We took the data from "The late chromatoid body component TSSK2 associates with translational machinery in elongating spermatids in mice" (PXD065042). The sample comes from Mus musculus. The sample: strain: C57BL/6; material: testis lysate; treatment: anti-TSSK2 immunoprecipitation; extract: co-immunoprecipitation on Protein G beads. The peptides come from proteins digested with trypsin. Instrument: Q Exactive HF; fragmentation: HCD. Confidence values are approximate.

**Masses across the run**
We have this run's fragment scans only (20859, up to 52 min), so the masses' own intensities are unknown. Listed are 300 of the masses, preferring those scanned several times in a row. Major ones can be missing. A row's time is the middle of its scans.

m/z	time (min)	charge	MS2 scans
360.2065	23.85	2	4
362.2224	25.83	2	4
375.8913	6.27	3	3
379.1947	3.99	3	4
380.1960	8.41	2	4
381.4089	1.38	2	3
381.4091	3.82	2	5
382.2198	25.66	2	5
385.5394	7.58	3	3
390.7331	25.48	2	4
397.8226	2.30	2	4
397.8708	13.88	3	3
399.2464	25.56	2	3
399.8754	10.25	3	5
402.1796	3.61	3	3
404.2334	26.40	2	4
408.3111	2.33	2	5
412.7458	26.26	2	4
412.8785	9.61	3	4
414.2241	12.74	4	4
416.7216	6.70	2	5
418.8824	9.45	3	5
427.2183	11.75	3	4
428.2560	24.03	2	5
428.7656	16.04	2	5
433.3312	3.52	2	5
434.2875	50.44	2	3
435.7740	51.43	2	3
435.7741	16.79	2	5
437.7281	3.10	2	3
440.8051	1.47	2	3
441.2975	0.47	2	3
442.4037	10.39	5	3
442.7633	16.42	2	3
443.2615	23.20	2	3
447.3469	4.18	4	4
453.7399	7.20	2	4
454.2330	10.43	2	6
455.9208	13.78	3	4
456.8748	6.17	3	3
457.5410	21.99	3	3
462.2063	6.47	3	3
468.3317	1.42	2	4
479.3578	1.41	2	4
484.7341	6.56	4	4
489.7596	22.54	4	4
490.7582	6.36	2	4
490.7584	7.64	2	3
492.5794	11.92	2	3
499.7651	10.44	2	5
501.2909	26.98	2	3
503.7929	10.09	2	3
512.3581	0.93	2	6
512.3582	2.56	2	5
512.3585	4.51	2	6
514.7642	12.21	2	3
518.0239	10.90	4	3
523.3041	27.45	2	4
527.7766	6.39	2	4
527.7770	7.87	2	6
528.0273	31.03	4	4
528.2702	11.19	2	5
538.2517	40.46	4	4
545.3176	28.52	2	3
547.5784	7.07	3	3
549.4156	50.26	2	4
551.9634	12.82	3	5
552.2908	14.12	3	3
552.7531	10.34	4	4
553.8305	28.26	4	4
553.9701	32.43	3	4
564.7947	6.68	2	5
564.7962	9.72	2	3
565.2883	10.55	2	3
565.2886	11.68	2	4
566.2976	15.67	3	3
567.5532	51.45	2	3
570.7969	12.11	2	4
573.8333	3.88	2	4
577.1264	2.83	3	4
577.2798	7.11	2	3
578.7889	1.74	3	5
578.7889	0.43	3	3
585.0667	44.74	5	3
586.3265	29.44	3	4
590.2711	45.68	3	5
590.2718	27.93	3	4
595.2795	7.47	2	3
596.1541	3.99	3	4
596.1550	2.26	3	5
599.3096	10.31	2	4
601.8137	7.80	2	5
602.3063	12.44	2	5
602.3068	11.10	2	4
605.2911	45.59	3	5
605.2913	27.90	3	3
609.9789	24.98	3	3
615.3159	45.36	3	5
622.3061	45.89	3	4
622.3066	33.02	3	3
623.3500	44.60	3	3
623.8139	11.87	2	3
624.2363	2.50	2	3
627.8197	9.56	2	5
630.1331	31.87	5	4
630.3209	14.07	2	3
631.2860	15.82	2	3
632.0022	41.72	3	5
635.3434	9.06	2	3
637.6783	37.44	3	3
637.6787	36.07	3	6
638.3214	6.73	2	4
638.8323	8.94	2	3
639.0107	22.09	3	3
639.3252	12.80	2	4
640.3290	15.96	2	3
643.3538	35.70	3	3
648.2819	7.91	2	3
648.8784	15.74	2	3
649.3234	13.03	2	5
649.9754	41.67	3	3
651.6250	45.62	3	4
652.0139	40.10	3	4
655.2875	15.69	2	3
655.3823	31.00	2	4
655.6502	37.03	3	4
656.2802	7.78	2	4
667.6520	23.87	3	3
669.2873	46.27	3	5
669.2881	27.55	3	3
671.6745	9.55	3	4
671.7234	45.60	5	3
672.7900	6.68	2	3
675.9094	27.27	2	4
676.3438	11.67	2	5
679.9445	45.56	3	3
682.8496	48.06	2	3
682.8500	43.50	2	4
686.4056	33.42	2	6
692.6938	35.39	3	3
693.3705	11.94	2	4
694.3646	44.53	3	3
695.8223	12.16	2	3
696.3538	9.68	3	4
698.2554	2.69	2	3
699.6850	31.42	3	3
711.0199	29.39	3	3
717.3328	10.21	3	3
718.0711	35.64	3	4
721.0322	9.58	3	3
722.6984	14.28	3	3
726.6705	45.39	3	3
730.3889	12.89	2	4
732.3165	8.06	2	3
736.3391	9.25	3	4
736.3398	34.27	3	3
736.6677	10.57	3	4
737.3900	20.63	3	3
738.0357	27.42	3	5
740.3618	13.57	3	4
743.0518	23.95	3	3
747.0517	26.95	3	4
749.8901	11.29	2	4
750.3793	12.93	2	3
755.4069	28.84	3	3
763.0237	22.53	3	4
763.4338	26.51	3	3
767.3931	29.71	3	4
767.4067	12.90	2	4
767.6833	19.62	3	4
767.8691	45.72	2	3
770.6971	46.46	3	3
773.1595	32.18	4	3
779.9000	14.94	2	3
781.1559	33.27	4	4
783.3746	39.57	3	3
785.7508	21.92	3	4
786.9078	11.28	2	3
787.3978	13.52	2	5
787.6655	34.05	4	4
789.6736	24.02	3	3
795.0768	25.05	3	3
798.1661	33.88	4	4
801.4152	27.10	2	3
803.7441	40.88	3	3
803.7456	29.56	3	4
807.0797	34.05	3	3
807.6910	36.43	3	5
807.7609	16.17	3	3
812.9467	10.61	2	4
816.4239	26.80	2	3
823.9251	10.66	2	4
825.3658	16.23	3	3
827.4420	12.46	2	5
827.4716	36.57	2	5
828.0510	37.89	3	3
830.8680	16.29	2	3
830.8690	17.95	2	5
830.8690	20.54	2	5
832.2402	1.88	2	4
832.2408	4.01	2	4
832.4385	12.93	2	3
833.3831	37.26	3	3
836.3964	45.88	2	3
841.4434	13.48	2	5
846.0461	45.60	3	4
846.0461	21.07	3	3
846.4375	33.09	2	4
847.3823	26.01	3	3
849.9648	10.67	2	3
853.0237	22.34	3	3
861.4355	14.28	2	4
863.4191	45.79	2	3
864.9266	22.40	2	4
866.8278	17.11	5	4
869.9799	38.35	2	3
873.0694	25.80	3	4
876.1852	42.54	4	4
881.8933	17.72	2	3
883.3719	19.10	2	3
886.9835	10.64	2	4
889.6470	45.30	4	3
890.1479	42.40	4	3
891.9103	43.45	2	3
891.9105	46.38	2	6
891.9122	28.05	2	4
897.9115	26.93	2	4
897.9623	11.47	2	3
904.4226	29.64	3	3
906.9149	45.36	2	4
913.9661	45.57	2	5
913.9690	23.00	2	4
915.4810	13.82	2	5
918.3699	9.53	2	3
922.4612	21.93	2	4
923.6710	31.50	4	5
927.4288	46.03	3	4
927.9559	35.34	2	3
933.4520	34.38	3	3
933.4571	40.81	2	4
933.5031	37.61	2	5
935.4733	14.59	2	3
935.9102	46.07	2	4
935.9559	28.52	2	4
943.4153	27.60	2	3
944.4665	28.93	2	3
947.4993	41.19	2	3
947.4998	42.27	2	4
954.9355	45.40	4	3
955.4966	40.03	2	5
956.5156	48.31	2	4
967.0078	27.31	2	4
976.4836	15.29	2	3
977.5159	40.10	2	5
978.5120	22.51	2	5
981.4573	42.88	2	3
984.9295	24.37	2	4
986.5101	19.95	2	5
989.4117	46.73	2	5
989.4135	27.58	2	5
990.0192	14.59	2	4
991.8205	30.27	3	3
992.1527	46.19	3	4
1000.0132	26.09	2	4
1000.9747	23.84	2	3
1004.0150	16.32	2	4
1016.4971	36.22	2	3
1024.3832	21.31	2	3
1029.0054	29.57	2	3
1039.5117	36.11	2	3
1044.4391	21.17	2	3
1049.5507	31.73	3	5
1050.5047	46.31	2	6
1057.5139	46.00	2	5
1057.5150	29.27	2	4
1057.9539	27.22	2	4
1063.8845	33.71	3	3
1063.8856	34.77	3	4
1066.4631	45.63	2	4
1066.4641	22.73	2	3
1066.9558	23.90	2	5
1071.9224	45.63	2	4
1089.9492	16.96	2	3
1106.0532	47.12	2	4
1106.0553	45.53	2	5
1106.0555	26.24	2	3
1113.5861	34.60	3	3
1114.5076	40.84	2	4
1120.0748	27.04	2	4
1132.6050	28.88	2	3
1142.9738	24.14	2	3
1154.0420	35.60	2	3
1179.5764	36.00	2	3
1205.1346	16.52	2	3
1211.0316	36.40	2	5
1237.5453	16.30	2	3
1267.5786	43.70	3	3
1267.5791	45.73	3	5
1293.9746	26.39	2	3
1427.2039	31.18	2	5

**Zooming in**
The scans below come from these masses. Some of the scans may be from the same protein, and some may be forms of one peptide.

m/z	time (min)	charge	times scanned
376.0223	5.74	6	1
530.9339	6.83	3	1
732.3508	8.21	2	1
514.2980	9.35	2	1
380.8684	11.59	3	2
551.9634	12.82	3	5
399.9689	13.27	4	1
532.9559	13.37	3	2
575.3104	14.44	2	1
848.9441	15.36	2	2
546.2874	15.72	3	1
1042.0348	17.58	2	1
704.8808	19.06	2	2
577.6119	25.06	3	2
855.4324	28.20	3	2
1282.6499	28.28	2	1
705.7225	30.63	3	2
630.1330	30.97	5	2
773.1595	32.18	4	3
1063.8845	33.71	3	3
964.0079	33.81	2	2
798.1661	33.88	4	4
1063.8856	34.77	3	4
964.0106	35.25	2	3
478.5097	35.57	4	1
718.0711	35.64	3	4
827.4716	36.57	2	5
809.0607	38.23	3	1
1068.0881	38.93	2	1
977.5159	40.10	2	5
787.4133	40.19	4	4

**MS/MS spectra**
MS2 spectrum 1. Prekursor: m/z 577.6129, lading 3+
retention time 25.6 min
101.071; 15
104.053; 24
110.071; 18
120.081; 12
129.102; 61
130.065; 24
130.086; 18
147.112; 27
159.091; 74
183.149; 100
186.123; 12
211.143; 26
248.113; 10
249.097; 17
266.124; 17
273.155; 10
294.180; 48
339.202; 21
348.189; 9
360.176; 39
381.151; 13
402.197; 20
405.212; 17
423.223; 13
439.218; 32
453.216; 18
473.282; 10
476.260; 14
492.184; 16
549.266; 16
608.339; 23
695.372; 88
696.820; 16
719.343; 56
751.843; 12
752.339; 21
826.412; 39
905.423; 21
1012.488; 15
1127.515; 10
Call: PIQHQDWMSGKEFK
ID confidence: secure
Fragment assignments:
183.149 a2
695.372 y6
159.091 immonium W
129.102 y1-18
719.343 b6
294.180 y2
360.176 b6(2+)
826.412 y7
147.112 y1
211.143 b2
104.053 immonium M
608.339 y5
752.339 y12-17(2+)
905.423 b7
339.202 b3
402.197 int(SGKE)
453.216 b7(2+)
130.086 y1-17
110.071 immonium H
405.212 y3-18
266.124 int(QH)
696.820 y11(2+)
1012.488 y8
101.071 immonium Q
476.260 b4
423.223 y3
381.151 int(HQD)
186.123 int(GK)
751.843 y12-18(2+)
120.081 immonium F
1127.515 y9
273.155 int(SGK)
348.189 y6(2+)

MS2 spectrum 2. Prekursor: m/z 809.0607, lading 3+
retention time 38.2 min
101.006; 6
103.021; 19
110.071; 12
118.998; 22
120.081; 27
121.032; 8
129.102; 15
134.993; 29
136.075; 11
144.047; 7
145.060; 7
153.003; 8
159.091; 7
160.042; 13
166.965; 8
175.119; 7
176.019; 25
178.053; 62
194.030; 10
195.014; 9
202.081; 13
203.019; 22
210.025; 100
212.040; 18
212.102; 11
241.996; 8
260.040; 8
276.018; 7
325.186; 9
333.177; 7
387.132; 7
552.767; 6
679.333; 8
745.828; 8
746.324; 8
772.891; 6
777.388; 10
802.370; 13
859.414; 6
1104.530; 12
Call: HC(cam)GKPVPADAAPC(cam)EILQTFLGGS
ID confidence: uncertain
Fragment assignments:
120.081 immonium F
802.370 b15(2+)
202.081 y3-18
1104.530 b11
110.071 immonium H
746.324 b14(2+) 13C
679.333 b6
745.828 b14(2+)
333.177 y4
145.060 y2-18
552.767 b11(2+)

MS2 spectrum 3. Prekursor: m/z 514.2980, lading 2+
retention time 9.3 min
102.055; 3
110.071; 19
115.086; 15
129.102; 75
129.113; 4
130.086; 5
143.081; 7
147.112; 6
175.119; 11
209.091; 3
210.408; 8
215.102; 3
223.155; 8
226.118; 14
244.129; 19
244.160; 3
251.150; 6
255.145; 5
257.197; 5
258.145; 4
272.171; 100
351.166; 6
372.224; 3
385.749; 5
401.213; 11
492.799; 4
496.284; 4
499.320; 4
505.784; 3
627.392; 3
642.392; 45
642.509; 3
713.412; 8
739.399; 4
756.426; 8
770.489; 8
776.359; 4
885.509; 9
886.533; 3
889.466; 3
Call: (carb)-VDKKIEPR
ID confidence: probable
Fragment assignments:
272.171 y2
642.392 y5
244.129 int(DK)
115.086 a1
401.213 y3
175.119 y1
885.509 y7
756.426 b6
770.489 y6
143.081 b1
385.749 y6(2+)
255.145 y2-17
257.197 int(KK)
739.399 b6-17
496.284 b4-18
129.113 immonium R
499.320 int(KKIE)
102.055 immonium E
372.224 int(DKK)
505.784 p-17(2+)

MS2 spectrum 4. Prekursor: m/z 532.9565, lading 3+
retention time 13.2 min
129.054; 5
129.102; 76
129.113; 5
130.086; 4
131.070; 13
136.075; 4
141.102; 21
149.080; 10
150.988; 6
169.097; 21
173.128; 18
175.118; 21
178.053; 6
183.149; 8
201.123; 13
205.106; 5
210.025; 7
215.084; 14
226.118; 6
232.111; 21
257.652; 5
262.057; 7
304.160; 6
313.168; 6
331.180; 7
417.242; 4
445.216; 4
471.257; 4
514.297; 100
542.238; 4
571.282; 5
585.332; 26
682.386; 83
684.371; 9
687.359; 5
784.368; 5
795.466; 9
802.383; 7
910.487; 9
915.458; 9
Call: CKVNNKDLPAPIER
ID confidence: secure
Fragment assignments:
514.297 y4
682.386 y6
585.332 y5
169.097 int(PA)
175.118 y1
141.102 int(PA-28)
232.111 b2
215.084 b2-17
795.466 y7
910.487 y8
915.458 b8
802.383 b7
331.180 b3
304.160 y2
313.168 b3-18
129.113 immonium R
784.368 b7-18
687.359 b6
257.652 y4(2+)
417.242 y3
542.238 b5-17
471.257 int(NKDL)
445.216 b4

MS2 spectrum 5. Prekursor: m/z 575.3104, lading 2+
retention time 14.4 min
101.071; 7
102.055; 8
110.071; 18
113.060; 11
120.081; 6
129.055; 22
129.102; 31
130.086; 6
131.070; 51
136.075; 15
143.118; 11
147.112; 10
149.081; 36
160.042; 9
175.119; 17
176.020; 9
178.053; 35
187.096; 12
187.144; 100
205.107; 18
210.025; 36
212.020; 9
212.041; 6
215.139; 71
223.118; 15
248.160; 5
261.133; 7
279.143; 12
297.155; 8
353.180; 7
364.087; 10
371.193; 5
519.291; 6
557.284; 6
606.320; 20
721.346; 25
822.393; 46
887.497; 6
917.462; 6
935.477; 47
Call: TLLTDSATTAR
ID confidence: secure
Fragment assignments:
187.144 a2
215.139 b2
935.477 y9
822.393 y8
721.346 y7
606.320 y6
175.119 y1
519.291 y5
917.462 y9-18

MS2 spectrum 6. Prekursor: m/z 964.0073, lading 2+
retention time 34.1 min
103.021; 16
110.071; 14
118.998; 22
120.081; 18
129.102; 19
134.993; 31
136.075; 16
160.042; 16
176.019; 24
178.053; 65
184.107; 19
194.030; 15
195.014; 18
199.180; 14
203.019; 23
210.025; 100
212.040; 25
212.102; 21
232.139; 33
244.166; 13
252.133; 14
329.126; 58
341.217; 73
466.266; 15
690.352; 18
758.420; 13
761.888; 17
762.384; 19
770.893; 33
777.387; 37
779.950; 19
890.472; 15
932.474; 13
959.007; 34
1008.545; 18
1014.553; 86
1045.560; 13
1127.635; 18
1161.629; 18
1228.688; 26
Call: none found

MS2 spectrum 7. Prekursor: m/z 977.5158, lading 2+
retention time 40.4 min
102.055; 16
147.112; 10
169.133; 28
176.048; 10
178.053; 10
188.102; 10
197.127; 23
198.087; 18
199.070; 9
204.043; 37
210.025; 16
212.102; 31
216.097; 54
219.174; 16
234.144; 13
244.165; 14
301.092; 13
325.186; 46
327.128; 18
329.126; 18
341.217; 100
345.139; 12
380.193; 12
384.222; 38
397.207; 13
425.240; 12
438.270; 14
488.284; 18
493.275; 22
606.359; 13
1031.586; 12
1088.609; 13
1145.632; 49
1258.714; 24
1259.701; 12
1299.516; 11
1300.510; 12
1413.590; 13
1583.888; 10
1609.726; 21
Call: (carb)-C(cam)PAPNLLGGPSVFIFPPK
ID confidence: probable
Fragment assignments:
341.217 y3
1145.632 y11
325.186 int(PNL)
204.043 b1
212.102 int(GGP)
1258.714 y12
493.275 int(PAPNL)
488.284 y4
438.270 int(PNLL)
244.165 y2
301.092 b2
606.359 int(PAPNLL)
1088.609 y10
380.193 int(PAPN)
1031.586 y9
147.112 y1
176.048 a1

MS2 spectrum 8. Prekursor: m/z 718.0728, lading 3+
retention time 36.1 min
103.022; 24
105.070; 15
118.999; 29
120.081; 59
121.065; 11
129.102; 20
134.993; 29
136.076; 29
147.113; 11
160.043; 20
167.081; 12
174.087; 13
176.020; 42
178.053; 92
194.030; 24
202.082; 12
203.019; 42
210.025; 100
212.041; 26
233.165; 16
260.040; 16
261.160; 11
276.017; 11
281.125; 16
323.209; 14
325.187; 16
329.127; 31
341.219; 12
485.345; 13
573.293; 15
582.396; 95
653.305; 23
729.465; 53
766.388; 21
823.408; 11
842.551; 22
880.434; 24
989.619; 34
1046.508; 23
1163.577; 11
Call: C(cam)PAPNLLGGPSVFIFPPKIK
ID confidence: secure
Fragment assignments:
582.396 y5
120.081 immonium F
729.465 y6
989.619 y8
329.127 b3
880.434 b9
653.305 b6
1046.508 b11-18
842.551 y7
766.388 b7
129.102 y1-18
325.187 int(PNL)
323.209 int(PPK)
485.345 y4
341.219 int(NLL)
823.408 b8
1163.577 b12
147.113 y1

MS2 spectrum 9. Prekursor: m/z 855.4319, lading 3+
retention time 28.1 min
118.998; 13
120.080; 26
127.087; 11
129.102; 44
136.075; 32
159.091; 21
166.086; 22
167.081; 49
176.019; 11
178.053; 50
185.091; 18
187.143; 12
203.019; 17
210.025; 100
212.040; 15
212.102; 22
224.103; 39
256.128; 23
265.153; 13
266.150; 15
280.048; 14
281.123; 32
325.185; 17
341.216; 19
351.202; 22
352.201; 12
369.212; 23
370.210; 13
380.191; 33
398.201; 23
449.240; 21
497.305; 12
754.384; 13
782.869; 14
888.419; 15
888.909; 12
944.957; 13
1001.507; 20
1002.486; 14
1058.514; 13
Call: GPTIKPC(cam)PPC(cam)KC(cam)PAPNLLGGPSVF
ID confidence: probable
Fragment assignments:
380.191 int(PAPN)
120.080 immonium F
369.212 b4
256.128 b3
351.202 b4-18
166.086 y1
212.102 int(GGP)
449.240 y4
1001.507 b18(2+)
341.216 a4
325.185 int(PNL)
266.150 int(PAP)
888.419 b16(2+)
782.869 b14(2+)
1058.514 b20(2+)
944.957 b17(2+)
265.153 y2
754.384 b7
497.305 b5
127.087 a2

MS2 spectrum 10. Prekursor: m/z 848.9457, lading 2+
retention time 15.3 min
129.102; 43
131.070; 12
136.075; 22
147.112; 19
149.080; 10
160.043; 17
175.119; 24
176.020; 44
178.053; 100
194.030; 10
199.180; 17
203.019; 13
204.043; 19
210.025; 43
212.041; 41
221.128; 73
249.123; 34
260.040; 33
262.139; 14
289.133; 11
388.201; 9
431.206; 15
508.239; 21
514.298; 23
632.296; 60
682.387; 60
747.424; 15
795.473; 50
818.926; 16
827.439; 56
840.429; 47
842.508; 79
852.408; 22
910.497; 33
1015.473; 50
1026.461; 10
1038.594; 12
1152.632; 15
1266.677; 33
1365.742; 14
Against scan 4, the neutral mass is about 100.03 Da heavier. The peaks in common include that scan's y1, y4, y6, y7 and y8. Shifted by that mass: that scan's b3 to 431.206.
Call: (carb)-C(cam)KVNNKDLPAPIER
ID confidence: probable
Fragment assignments:
682.387 y6
795.473 y7
840.429 p-17(2+)
910.497 y8
1266.677 y11
175.119 y1
514.298 y4
204.043 b1
747.424 y13(2+)
1152.632 y10
431.206 b3
1365.742 y12
1038.594 y9

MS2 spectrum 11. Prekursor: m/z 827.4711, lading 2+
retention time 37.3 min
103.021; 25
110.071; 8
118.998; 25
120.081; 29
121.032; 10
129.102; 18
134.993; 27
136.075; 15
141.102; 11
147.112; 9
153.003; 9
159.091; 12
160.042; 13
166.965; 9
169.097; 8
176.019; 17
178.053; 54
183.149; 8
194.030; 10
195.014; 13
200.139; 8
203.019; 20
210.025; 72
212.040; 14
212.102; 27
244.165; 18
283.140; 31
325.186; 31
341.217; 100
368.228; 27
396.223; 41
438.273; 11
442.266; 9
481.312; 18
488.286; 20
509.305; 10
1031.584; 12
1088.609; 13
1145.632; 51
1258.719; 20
Relative to scan 7, the neutral mass is about 300.09 Da lighter. The peaks in common include that scan's y1, y2, y3, y4, y9, y10, y11 and y12.
Call: APNLLGGPSVFIFPPK
ID confidence: secure
Fragment assignments:
341.217 y3
1145.632 y11
396.223 b4
283.140 b3
325.186 int(PNL)
120.081 immonium F
212.102 int(PN)
368.228 a4
488.286 y4
1258.719 y12
244.165 y2
129.102 y1-18
481.312 a5
1088.609 y10
1031.584 y9
141.102 a2
438.273 int(PNLL)
509.305 b5
147.112 y1
169.097 b2

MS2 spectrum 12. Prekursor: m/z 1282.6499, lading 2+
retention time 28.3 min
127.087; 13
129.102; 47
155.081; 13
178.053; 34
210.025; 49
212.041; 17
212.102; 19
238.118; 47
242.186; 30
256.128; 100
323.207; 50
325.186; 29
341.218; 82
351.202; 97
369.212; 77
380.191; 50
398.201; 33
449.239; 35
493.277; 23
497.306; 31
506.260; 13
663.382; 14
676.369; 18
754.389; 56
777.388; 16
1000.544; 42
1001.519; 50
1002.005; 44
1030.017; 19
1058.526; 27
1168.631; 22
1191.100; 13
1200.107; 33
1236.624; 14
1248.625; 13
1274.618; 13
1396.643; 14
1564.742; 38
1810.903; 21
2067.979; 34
The same neutral mass as scan 9, in a different charge state and at about the same time. The peaks in common include scan 9's b3, b4, b5, b7, b20(2+) and y4.
Call: GPTIKPC(cam)PPC(cam)KC(cam)PAPNLLGGPSVF
ID confidence: secure
Fragment assignments:
256.128 b3
351.202 b4-18
341.218 a4
369.212 b4
754.389 b7
380.191 int(PAPN)
238.118 b3-18
1000.544 y10
1564.742 b14
449.239 y4
2067.979 y19
1200.107 b23(2+)
497.306 b5
242.186 int(IK)
325.186 int(PNL)
1058.526 b20(2+)
493.277 int(PAPNL)
1168.631 y12
1810.903 y17
1030.017 b19(2+)
212.102 int(PN)
676.369 y7
1396.643 b12
1236.624 b11
1191.100 b23-18(2+)
155.081 b2
506.260 y5
127.087 a2

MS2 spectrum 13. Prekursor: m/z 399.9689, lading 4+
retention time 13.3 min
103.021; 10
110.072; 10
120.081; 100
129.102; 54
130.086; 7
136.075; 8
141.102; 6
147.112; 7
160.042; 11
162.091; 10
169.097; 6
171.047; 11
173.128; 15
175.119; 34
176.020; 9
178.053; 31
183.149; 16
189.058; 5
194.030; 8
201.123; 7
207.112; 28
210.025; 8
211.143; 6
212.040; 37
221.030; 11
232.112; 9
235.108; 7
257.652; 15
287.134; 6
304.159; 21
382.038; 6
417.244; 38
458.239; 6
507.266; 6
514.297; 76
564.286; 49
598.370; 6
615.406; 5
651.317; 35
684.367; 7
Same neutral mass as scan 4, in a different charge state and at about the same time. The peaks in common include scan 4's b2, y1, y2, y3, y4 and y4(2+).
Call: CKVNNKDLPAPIER
ID confidence: probable
Fragment assignments:
514.297 y4
417.244 y3
175.119 y1
304.159 y2
257.652 y4(2+)
232.112 b2
458.239 b8(2+)
287.134 y2-17

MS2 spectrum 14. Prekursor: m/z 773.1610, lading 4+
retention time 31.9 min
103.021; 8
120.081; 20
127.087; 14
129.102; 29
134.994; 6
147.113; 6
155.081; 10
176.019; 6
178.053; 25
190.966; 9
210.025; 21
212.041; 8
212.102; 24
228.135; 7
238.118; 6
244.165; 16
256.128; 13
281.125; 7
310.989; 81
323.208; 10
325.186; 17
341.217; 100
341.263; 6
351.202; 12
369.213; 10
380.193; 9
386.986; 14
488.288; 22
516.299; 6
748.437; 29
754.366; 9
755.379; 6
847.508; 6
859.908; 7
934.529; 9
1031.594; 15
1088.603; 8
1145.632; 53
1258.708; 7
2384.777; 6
Relative to scan 11, the neutral mass is about 1435.69 Da heavier. The peaks in common include that scan's y1, y2, y3, y4, y9, y10, y11 and y12.
Call: PTIKPC(cam)PPC(cam)KC(cam)PAPNLLGGPSVFIFPPK
ID confidence: probable
Fragment assignments:
341.217 y3
1145.632 y11
129.102 y1-18
748.437 y6
212.102 int(PN)
488.288 y4
120.081 immonium F
325.186 int(PNL)
244.165 y2
1031.594 y9
127.087 int(GP-28)
323.208 y3-18
155.081 int(GP)
934.529 y8
380.193 int(PAPN)
754.366 b13(2+)
1088.603 y10
228.135 int(NL)
1258.708 y12
859.908 b15(2+)
147.113 y1
516.299 y9(2+)
847.508 y7

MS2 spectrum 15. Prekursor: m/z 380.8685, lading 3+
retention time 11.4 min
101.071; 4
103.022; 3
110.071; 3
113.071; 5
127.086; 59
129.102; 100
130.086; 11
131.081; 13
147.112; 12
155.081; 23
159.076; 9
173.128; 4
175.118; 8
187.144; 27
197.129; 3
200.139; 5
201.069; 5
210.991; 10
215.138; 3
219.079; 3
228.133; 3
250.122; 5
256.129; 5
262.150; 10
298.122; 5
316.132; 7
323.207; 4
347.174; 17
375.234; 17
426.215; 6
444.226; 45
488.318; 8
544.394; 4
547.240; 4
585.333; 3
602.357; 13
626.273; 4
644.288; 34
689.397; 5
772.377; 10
Against scan 12, the neutral mass is about 1423.70 Da lighter. Shared peaks include that scan's b2 and b3. Shifted by that mass: that scan's y19 to 644.288 (y6 here).
Call: GPTIKPCPPCK
ID confidence: secure
Fragment assignments:
129.102 y1-18
127.086 a2
444.226 y4
644.288 y6
187.144 int(TI-28)
155.081 b2
347.174 y3
147.112 y1
130.086 y1-17
772.377 y7
426.215 y4-18
256.129 b3
201.069 int(PC)
298.122 int(PCP)
250.122 y2
547.240 y5
215.138 int(TI)
228.133 a3
197.129 int(TI-18)

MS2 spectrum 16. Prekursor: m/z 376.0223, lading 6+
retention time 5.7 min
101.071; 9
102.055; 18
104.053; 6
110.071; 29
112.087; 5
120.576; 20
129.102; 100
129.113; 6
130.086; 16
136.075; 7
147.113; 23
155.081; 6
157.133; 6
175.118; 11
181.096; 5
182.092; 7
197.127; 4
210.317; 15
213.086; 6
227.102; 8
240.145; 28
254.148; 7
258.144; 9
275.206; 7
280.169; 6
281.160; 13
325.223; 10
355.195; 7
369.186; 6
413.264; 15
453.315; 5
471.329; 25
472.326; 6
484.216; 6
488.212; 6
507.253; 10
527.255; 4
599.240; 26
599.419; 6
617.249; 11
Call: not identified

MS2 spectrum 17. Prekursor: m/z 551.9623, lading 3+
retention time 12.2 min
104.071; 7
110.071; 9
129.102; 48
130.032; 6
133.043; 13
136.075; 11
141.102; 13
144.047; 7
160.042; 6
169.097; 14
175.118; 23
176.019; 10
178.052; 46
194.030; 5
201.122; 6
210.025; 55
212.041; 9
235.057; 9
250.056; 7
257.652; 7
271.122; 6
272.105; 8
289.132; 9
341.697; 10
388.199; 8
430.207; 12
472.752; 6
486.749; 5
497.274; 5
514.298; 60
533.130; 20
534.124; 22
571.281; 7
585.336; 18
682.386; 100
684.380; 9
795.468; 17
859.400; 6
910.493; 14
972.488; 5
Against scan 4, this peptide measures about 57.02 Da heavier. Recurring here: that scan's y1, y4, y4(2+), y5, y6, y7 and y8. Shifted by that mass: that scan's b2 to 289.132, b3 to 388.199, b7 to 859.400, b8 to 972.488.
Call: C(cam)KVNNKDLPAPIER
ID confidence: secure
Fragment assignments:
682.386 y6
514.298 y4
175.118 y1
585.336 y5
795.468 y7
169.097 int(PA)
910.493 y8
133.043 a1
141.102 int(PA-28)
430.207 b7(2+)
341.697 y6(2+)
289.132 b2
388.199 b3
272.105 b2-17
257.652 y4(2+)
271.122 b2-18
859.400 b7
497.274 y4-17
486.749 b8(2+)
972.488 b8

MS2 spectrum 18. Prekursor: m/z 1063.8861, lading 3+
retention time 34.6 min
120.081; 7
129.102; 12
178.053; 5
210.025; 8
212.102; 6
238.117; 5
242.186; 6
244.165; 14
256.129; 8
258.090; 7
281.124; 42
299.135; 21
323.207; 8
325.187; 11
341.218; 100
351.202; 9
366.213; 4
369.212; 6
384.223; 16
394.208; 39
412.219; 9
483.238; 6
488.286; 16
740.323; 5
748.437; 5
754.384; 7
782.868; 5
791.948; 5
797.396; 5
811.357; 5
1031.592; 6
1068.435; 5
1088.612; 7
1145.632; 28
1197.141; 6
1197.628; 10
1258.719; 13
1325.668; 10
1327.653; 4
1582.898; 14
Call: (carb)-GPTIKPC(cam)PPC(cam)KC(cam)PAPNLLGGPSVFIFPPK
ID confidence: uncertain
Fragment assignments:
341.218 y3
281.124 b3-18
394.208 b4-18
1145.632 y11
299.135 b3
488.286 y4
384.223 a4
1582.898 y15
244.165 y2
1258.719 y12
129.102 y1-18
325.187 int(PNL)
1325.668 y24(2+)
412.219 b4
323.207 y3-18
1088.612 y10
120.081 immonium F
258.090 int(PC(cam))
212.102 int(PN)
1031.592 y9
483.238 int(KPC(cam)P)
242.186 int(IK)
748.437 y6
791.948 y15(2+)
740.323 int(PC(cam)PPC(cam)K)
797.396 b7
366.213 y6-17(2+)

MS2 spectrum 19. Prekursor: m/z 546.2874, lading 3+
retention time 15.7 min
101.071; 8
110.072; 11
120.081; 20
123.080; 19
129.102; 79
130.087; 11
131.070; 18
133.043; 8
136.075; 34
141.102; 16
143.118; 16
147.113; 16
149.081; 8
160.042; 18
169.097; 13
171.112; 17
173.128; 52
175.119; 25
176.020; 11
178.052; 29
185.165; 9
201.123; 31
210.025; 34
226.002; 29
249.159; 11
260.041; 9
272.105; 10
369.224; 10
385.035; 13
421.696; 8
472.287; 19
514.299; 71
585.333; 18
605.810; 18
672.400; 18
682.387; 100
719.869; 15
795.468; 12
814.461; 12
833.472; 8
Call: C(cam)KVN(-nh3)NKDLPAPIER
ID confidence: outside chance
Lower-ranked matches: C(cam)KVNN(-nh3)KDLPAPIER - outside chance
The site of the modification is ambiguous.
Fragment assignments (top candidate):
682.387 y6
514.299 y4
175.119 y1
585.333 y5
795.468 y7
272.105 b2-17
133.043 a1
421.696 b7(2+)

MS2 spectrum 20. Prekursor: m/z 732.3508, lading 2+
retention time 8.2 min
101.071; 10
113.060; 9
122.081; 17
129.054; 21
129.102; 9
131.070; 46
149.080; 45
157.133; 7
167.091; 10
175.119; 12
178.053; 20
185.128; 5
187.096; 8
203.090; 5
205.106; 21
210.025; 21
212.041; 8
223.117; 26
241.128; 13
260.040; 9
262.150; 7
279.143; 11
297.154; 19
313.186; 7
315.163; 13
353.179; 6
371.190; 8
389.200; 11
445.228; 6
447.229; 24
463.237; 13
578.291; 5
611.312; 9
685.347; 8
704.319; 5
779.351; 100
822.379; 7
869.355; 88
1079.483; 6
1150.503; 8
Call: ALQAEQGKSDMER selected as M+1
ID confidence: favoured
Fragment assignments:
175.119 y1
101.071 immonium Q
1150.503 y10
313.186 b3
157.133 a2
822.379 y7
1079.483 y9
185.128 b2

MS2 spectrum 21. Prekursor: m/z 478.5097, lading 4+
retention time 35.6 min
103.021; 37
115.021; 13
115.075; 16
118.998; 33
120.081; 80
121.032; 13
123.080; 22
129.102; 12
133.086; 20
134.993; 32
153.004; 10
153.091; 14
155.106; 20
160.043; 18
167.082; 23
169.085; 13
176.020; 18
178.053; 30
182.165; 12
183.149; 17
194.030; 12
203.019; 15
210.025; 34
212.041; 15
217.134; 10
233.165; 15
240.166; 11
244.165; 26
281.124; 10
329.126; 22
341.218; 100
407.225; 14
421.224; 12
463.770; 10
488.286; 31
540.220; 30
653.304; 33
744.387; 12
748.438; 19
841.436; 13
Relative to scan 7, the neutral mass is about 43.01 Da lighter. Shared peaks include that scan's y2, y3 and y4.
Call: C(cam)PAPNLLGGPSVFIFPPK
ID confidence: probable
Fragment assignments:
341.218 y3
120.081 immonium F
653.304 b6
488.286 y4
540.220 b5
244.165 y2
329.126 b3
748.438 y6
129.102 y1-18

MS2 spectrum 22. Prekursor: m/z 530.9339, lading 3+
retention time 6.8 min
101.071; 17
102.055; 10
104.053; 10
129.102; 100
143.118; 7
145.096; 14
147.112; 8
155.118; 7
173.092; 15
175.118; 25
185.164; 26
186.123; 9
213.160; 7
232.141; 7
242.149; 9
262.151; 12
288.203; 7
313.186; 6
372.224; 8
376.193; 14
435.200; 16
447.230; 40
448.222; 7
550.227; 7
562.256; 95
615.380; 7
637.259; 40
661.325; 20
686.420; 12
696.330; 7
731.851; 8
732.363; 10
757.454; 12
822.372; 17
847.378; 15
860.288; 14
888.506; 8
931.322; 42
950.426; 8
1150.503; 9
Call: KALQAEQGKSDMER
ID confidence: secure
Fragment assignments:
637.259 y5
175.118 y1
822.372 y7
101.071 immonium Q
435.200 y3
104.053 immonium M
102.055 immonium E
1150.503 y10
731.851 y13(2+)
950.426 y8
550.227 y4
696.330 y12(2+)
313.186 int(ALQ)

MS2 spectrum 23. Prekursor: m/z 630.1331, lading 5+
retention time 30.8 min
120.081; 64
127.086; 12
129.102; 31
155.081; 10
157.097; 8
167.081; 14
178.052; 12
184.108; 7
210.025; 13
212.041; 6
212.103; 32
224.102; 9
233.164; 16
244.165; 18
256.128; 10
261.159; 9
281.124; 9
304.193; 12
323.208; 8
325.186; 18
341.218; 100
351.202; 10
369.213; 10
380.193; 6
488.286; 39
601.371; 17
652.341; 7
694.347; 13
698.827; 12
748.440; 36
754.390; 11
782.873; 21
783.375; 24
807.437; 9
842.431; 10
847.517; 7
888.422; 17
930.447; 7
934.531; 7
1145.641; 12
Compared with scan 14, this peptide measures about 57.01 Da heavier. The peaks in common include scan 14's y2, y3, y4, y6, y8 and y11. Shifted by that mass, divided by the ion's charge: scan 14's b13(2+) to 782.873 (b14(2+) here), b15(2+) to 888.422 (b16(2+) here).
Call: GPTIKPC(cam)PPC(cam)KC(cam)PAPNLLGGPSVFIFPPK
ID confidence: secure
Fragment assignments:
341.218 y3
120.081 immonium F
488.286 y4
748.440 y6
212.103 int(PN)
129.102 y1-18
783.375 b14(2+) 13C
782.873 b14(2+)
244.165 y2
325.186 int(PNL)
888.422 b16(2+)
601.371 y5
233.164 int(FI-28)
127.086 a2
1145.641 y11
698.827 b12(2+)
754.390 b7
256.128 b3
351.202 b4-18
369.213 b4
155.081 b2
261.159 int(FI)
323.208 y3-18
184.108 int(PN-28)
934.531 y8
380.193 int(PAPN)

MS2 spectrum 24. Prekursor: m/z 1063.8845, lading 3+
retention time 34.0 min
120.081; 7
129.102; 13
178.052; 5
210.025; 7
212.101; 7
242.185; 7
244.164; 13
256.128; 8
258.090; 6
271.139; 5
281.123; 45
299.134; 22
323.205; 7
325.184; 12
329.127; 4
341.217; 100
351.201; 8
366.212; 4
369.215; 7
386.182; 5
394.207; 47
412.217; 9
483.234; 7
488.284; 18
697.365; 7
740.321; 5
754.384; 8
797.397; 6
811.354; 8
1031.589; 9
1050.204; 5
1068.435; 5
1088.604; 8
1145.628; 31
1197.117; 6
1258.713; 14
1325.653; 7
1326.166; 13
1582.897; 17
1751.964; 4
Call: (carb)-GPTIKPC(cam)PPC(cam)KC(cam)PAPNLLGGPSVFIFPPK
ID confidence: uncertain
Fragment assignments:
341.217 y3
394.207 b4-18
281.123 b3-18
1145.628 y11
299.134 b3
488.284 y4
1582.897 y15
1258.713 y12
244.164 y2
129.102 y1-18
325.184 int(PNL)
412.217 b4
1031.589 y9
1088.604 y10
323.205 y3-18
212.101 int(PN)
1325.653 y24(2+)
697.365 int(PTIKPC(cam))
242.185 int(IK)
483.234 int(KPC(cam)P)
120.081 immonium F
797.397 b7
258.090 int(PC(cam))
1197.117 y22(2+)
386.182 int(KPC(cam))
740.321 int(PC(cam)PPC(cam)K)
271.139 a3
329.127 int(C(cam)PA)

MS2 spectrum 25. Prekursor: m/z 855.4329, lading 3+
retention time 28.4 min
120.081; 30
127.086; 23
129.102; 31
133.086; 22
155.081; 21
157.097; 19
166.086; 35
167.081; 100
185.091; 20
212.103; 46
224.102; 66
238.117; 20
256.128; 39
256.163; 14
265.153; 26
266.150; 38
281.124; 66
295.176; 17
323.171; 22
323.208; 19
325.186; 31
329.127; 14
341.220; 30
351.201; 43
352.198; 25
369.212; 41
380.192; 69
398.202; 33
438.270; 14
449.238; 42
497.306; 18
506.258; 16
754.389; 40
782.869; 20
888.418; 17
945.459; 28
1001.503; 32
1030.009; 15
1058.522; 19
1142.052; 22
The same precursor as scan 9 and at about the same time. Recurring here: that scan's b7, b14(2+), b16(2+), b18(2+), b20(2+), y1, y2 and y4.
Call: GPTIKPC(cam)PPC(cam)KC(cam)PAPNLLGGPSVF
ID confidence: secure
Fragment assignments:
167.081 int(PS-18)
380.192 int(PAPN)
212.103 int(PN)
351.201 b4-18
449.238 y4
369.212 b4
754.389 b7
256.128 b3
266.150 int(PAP)
166.086 y1
1001.503 b18(2+)
325.186 int(PNL)
120.081 immonium F
265.153 y2
127.086 a2
1142.052 b22-17(2+)
155.081 b2
185.091 int(PS)
782.869 b14(2+)
238.117 b3-18
1058.522 b20(2+)
157.097 int(PS-28)
497.306 b5
888.418 b16(2+)
506.258 y5
1030.009 b19(2+)
329.127 int(C(cam)PA)
438.270 int(PNLL)

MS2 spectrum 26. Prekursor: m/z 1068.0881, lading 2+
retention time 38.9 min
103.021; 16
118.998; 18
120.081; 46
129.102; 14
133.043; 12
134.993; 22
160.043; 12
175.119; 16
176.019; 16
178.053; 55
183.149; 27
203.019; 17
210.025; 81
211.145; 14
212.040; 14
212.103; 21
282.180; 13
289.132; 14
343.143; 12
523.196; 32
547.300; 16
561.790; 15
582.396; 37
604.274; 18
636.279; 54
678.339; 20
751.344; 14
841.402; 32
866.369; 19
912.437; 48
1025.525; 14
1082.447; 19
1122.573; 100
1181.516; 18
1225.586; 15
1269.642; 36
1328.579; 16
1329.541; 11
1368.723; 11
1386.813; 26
Call: C(cam)PAPN(-nh3)LLGGPSVFIFPPKIK
ID confidence: outside chance
Fragment assignments:
636.279 b6
120.081 immonium F
582.396 y5
523.196 b5
1386.813 y13
212.103 int(GGP)
129.102 y1-18
133.043 a1

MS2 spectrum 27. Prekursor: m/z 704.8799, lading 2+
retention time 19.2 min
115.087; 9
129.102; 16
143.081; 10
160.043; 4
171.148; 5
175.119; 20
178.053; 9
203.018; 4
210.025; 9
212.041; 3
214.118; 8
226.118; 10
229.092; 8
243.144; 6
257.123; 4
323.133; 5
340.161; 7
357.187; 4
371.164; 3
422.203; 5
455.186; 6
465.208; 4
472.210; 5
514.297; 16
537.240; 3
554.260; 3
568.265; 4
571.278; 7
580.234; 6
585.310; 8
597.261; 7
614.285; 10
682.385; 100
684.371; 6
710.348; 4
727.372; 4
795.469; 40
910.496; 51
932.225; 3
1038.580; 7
Against scan 10, this peptide measures about 288.13 Da lighter. Recurring here: scan 10's y1, y4, y6, y7, y8 and y9.
Call: (carb)-VNNKDLPAPIER
ID confidence: probable
Fragment assignments:
682.385 y6
910.496 y8
795.469 y7
175.119 y1
514.297 y4
143.081 b1
614.285 b5
115.087 a1
229.092 int(NN)
1038.580 y9
597.261 b5-17
243.144 int(NK)
472.210 int(NNKD)
727.372 b6
710.348 b6-17
257.123 b2
357.187 int(NNK)
371.164 b3

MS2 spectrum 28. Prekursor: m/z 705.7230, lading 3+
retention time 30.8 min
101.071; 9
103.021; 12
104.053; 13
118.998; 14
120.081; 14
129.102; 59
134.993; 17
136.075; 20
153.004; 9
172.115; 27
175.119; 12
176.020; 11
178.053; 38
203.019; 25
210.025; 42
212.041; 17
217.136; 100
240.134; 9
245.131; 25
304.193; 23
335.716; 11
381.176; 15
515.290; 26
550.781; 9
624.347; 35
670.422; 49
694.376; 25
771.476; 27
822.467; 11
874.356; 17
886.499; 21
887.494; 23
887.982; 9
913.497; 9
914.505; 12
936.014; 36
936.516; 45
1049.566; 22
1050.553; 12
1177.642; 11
Call: MIPPADSLLKYDTPVLVSR
ID confidence: probable
Fragment assignments:
217.136 a2
670.422 y6
936.516 y17(2+) 13C
936.014 y17(2+)
624.347 y17(3+)
771.476 y7
245.131 b2
887.494 y16(2+)
1049.566 y9
886.499 y8
136.075 immonium Y
381.176 int(PPAD)
104.053 immonium M
175.119 y1
1177.642 y10
335.716 y6(2+)

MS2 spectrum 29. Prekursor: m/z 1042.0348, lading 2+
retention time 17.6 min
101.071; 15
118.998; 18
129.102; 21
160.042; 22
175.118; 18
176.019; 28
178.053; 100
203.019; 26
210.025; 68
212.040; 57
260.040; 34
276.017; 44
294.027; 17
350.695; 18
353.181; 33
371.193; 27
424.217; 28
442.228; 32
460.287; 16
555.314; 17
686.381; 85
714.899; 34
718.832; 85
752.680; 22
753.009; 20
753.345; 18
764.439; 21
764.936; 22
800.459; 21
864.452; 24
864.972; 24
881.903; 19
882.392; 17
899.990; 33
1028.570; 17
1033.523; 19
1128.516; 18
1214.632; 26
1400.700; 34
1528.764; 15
Call: ELQALQGEGETQLPEGQKK
ID confidence: probable
Fragment assignments:
686.381 y6
1400.700 y13
353.181 b3-18
442.228 b4
424.217 b4-18
371.193 b3
1214.632 y11
129.102 y1-18
1033.523 p-17(2+)
555.314 b5
1028.570 y9
460.287 y4
101.071 immonium Q
1528.764 y14

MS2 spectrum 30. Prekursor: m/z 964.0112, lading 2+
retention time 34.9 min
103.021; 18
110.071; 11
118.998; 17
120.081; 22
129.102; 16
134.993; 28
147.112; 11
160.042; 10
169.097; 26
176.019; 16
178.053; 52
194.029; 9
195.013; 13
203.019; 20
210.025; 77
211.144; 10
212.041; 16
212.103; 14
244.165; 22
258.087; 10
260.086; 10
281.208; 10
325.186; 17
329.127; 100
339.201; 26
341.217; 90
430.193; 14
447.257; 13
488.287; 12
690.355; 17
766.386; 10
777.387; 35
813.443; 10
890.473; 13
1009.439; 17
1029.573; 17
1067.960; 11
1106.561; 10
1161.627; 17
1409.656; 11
Call: unassigned

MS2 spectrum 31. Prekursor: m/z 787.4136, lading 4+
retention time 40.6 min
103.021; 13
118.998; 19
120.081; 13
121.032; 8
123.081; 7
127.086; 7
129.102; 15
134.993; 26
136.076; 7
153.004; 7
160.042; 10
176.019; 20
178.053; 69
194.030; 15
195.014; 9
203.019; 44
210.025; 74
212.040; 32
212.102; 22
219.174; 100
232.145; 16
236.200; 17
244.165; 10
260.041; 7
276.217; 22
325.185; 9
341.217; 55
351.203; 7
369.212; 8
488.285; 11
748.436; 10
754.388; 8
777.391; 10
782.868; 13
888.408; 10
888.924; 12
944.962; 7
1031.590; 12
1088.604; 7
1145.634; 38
The same neutral mass as scan 23, at another charge, but 10 min later. The peaks in common include that scan's b4, b7, b14(2+), y2, y3, y4, y6 and y11.
Call: GPTIKPC(cam)PPC(cam)KC(cam)PAPNLLGGPSVFIFPPK
ID confidence: probable
Fragment assignments:
341.217 y3
1145.634 y11
212.102 int(GGP)
129.102 y1-18
120.081 immonium F
782.868 b14(2+)
1031.590 y9
488.285 y4
748.436 y6
244.165 y2
325.185 int(PNL)
369.212 b4
754.388 b7
944.962 b17(2+)
127.086 a2
1088.604 y10
351.203 b4-18

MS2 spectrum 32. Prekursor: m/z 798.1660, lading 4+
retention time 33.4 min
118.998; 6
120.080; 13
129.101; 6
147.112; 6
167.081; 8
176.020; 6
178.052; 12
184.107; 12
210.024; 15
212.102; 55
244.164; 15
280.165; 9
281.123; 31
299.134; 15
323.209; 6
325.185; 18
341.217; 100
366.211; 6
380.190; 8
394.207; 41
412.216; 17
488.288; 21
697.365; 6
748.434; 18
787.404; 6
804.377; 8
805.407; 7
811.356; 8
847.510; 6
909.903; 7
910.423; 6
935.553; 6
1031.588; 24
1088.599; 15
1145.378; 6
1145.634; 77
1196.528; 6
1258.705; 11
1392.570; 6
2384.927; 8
Call: (carb)-GPTIKPC(cam)PPC(cam)KC(cam)PAPNLLGGPSVFIFPPK
ID confidence: uncertain
Fragment assignments:
341.217 y3
1145.634 y11
212.102 int(PN)
394.207 b4-18
281.123 b3-18
1031.588 y9
488.288 y4
748.434 y6
325.185 int(PNL)
412.216 b4
1088.599 y10
299.134 b3
244.164 y2
120.080 immonium F
184.107 int(PN-28)
1258.705 y12
804.377 b14(2+)
380.190 int(PAPN)
366.211 y6-17(2+)
147.112 y1
847.510 y7
697.365 int(PTIKPC(cam))
323.209 y3-18
129.101 y1-18

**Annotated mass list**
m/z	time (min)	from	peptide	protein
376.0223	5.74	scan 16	no label	-
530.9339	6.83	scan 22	KALQAEQGKSDMER	Dnali1
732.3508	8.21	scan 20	ALQAEQGKSDMER selected as M+1 (uncertain)	Dnali1, if the peptide is right
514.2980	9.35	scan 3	(carb)-VDKKIEPR	Ighg2a (or a close relative)
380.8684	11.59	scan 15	GPTIKPCPPCK	Ighg2a (or a close relative)
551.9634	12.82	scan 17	C(cam)KVNNKDLPAPIER	Ighg2a (or a close relative)
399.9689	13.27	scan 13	CKVNNKDLPAPIER	Ighg2a (or a close relative)
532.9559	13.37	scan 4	CKVNNKDLPAPIER	Ighg2a (or a close relative)
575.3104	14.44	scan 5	TLLTDSATTAR	Myo7a
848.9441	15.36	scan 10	(carb)-C(cam)KVNNKDLPAPIER	Ighg2a (or a close relative)
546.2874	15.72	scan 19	C(cam)KVN(-nh3)NKDLPAPIER (only a guess)	Ighg2a (or a close relative), if the peptide is right
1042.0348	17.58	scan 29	ELQALQGEGETQLPEGQKK	Myo7a
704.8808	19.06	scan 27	(carb)-VNNKDLPAPIER	Ighg2a (or a close relative)
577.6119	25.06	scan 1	PIQHQDWMSGKEFK	Ighg2a (or a close relative)
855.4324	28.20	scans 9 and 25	GPTIKPC(cam)PPC(cam)KC(cam)PAPNLLGGPSVF	Ighg2a (or a close relative)
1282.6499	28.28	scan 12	GPTIKPC(cam)PPC(cam)KC(cam)PAPNLLGGPSVF	Ighg2a (or a close relative)
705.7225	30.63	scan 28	MIPPADSLLKYDTPVLVSR	Dnali1
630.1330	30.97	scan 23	GPTIKPC(cam)PPC(cam)KC(cam)PAPNLLGGPSVFIFPPK	Ighg2a (or a close relative)
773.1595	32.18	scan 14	PTIKPC(cam)PPC(cam)KC(cam)PAPNLLGGPSVFIFPPK	Ighg2a (or a close relative)
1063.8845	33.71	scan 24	(carb)-GPTIKPC(cam)PPC(cam)KC(cam)PAPNLLGGPSVFIFPPK (only a guess)	Ighg2a (or a close relative), if the peptide is right
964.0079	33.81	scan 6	no label	-
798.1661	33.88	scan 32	(carb)-GPTIKPC(cam)PPC(cam)KC(cam)PAPNLLGGPSVFIFPPK (only a guess)	Ighg2a (or a close relative), if the peptide is right
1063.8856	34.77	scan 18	(carb)-GPTIKPC(cam)PPC(cam)KC(cam)PAPNLLGGPSVFIFPPK (only a guess)	Ighg2a (or a close relative), if the peptide is right
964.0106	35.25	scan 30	no label	-
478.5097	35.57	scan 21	C(cam)PAPNLLGGPSVFIFPPK	Ighg2a (or a close relative)
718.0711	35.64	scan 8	C(cam)PAPNLLGGPSVFIFPPKIK	Ighg2a (or a close relative)
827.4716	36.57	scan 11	APNLLGGPSVFIFPPK	Ighg2a (or a close relative)
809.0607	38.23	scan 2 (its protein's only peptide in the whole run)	HC(cam)GKPVPADAAPC(cam)EILQTFLGGS (uncertain)	Kntc1, if the peptide is right (rests on one peptide)
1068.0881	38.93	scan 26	C(cam)PAPN(-nh3)LLGGPSVFIFPPKIK (only a guess)	Ighg2a (or a close relative), if the peptide is right
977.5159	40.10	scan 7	(carb)-C(cam)PAPNLLGGPSVFIFPPK	Ighg2a (or a close relative)
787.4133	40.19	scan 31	GPTIKPC(cam)PPC(cam)KC(cam)PAPNLLGGPSVFIFPPK	Ighg2a (or a close relative)

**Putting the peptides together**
- Scans 1, 3, 4, 7, 8, 9, 10, 11, 12, 13, 14, 15, 17, 21, 23, 25, 27 and 31: 11 peptides of Immunoglobulin heavy constant gamma 2A (Ighg2a, P01865). These scans cover residues 92-130 and 189-216 of its 398 residues. Each could also come from a close relative. Scans 18, 19, 24, 26 and 32 may belong here too.
- Scans 5 and 29: 2 peptides of Unconventional myosin-VIIa (Myo7a, P97479). These scans cover residues 1086-1104 and 1271-1281 of its 2215 residues.
- Scans 22 and 28: 2 peptides of Axonemal dynein light intermediate polypeptide 1 (Dnali1, Q8BVN8). These scans cover residues 1-19 and 178-191 of its 258 residues. Scan 20 may belong here too.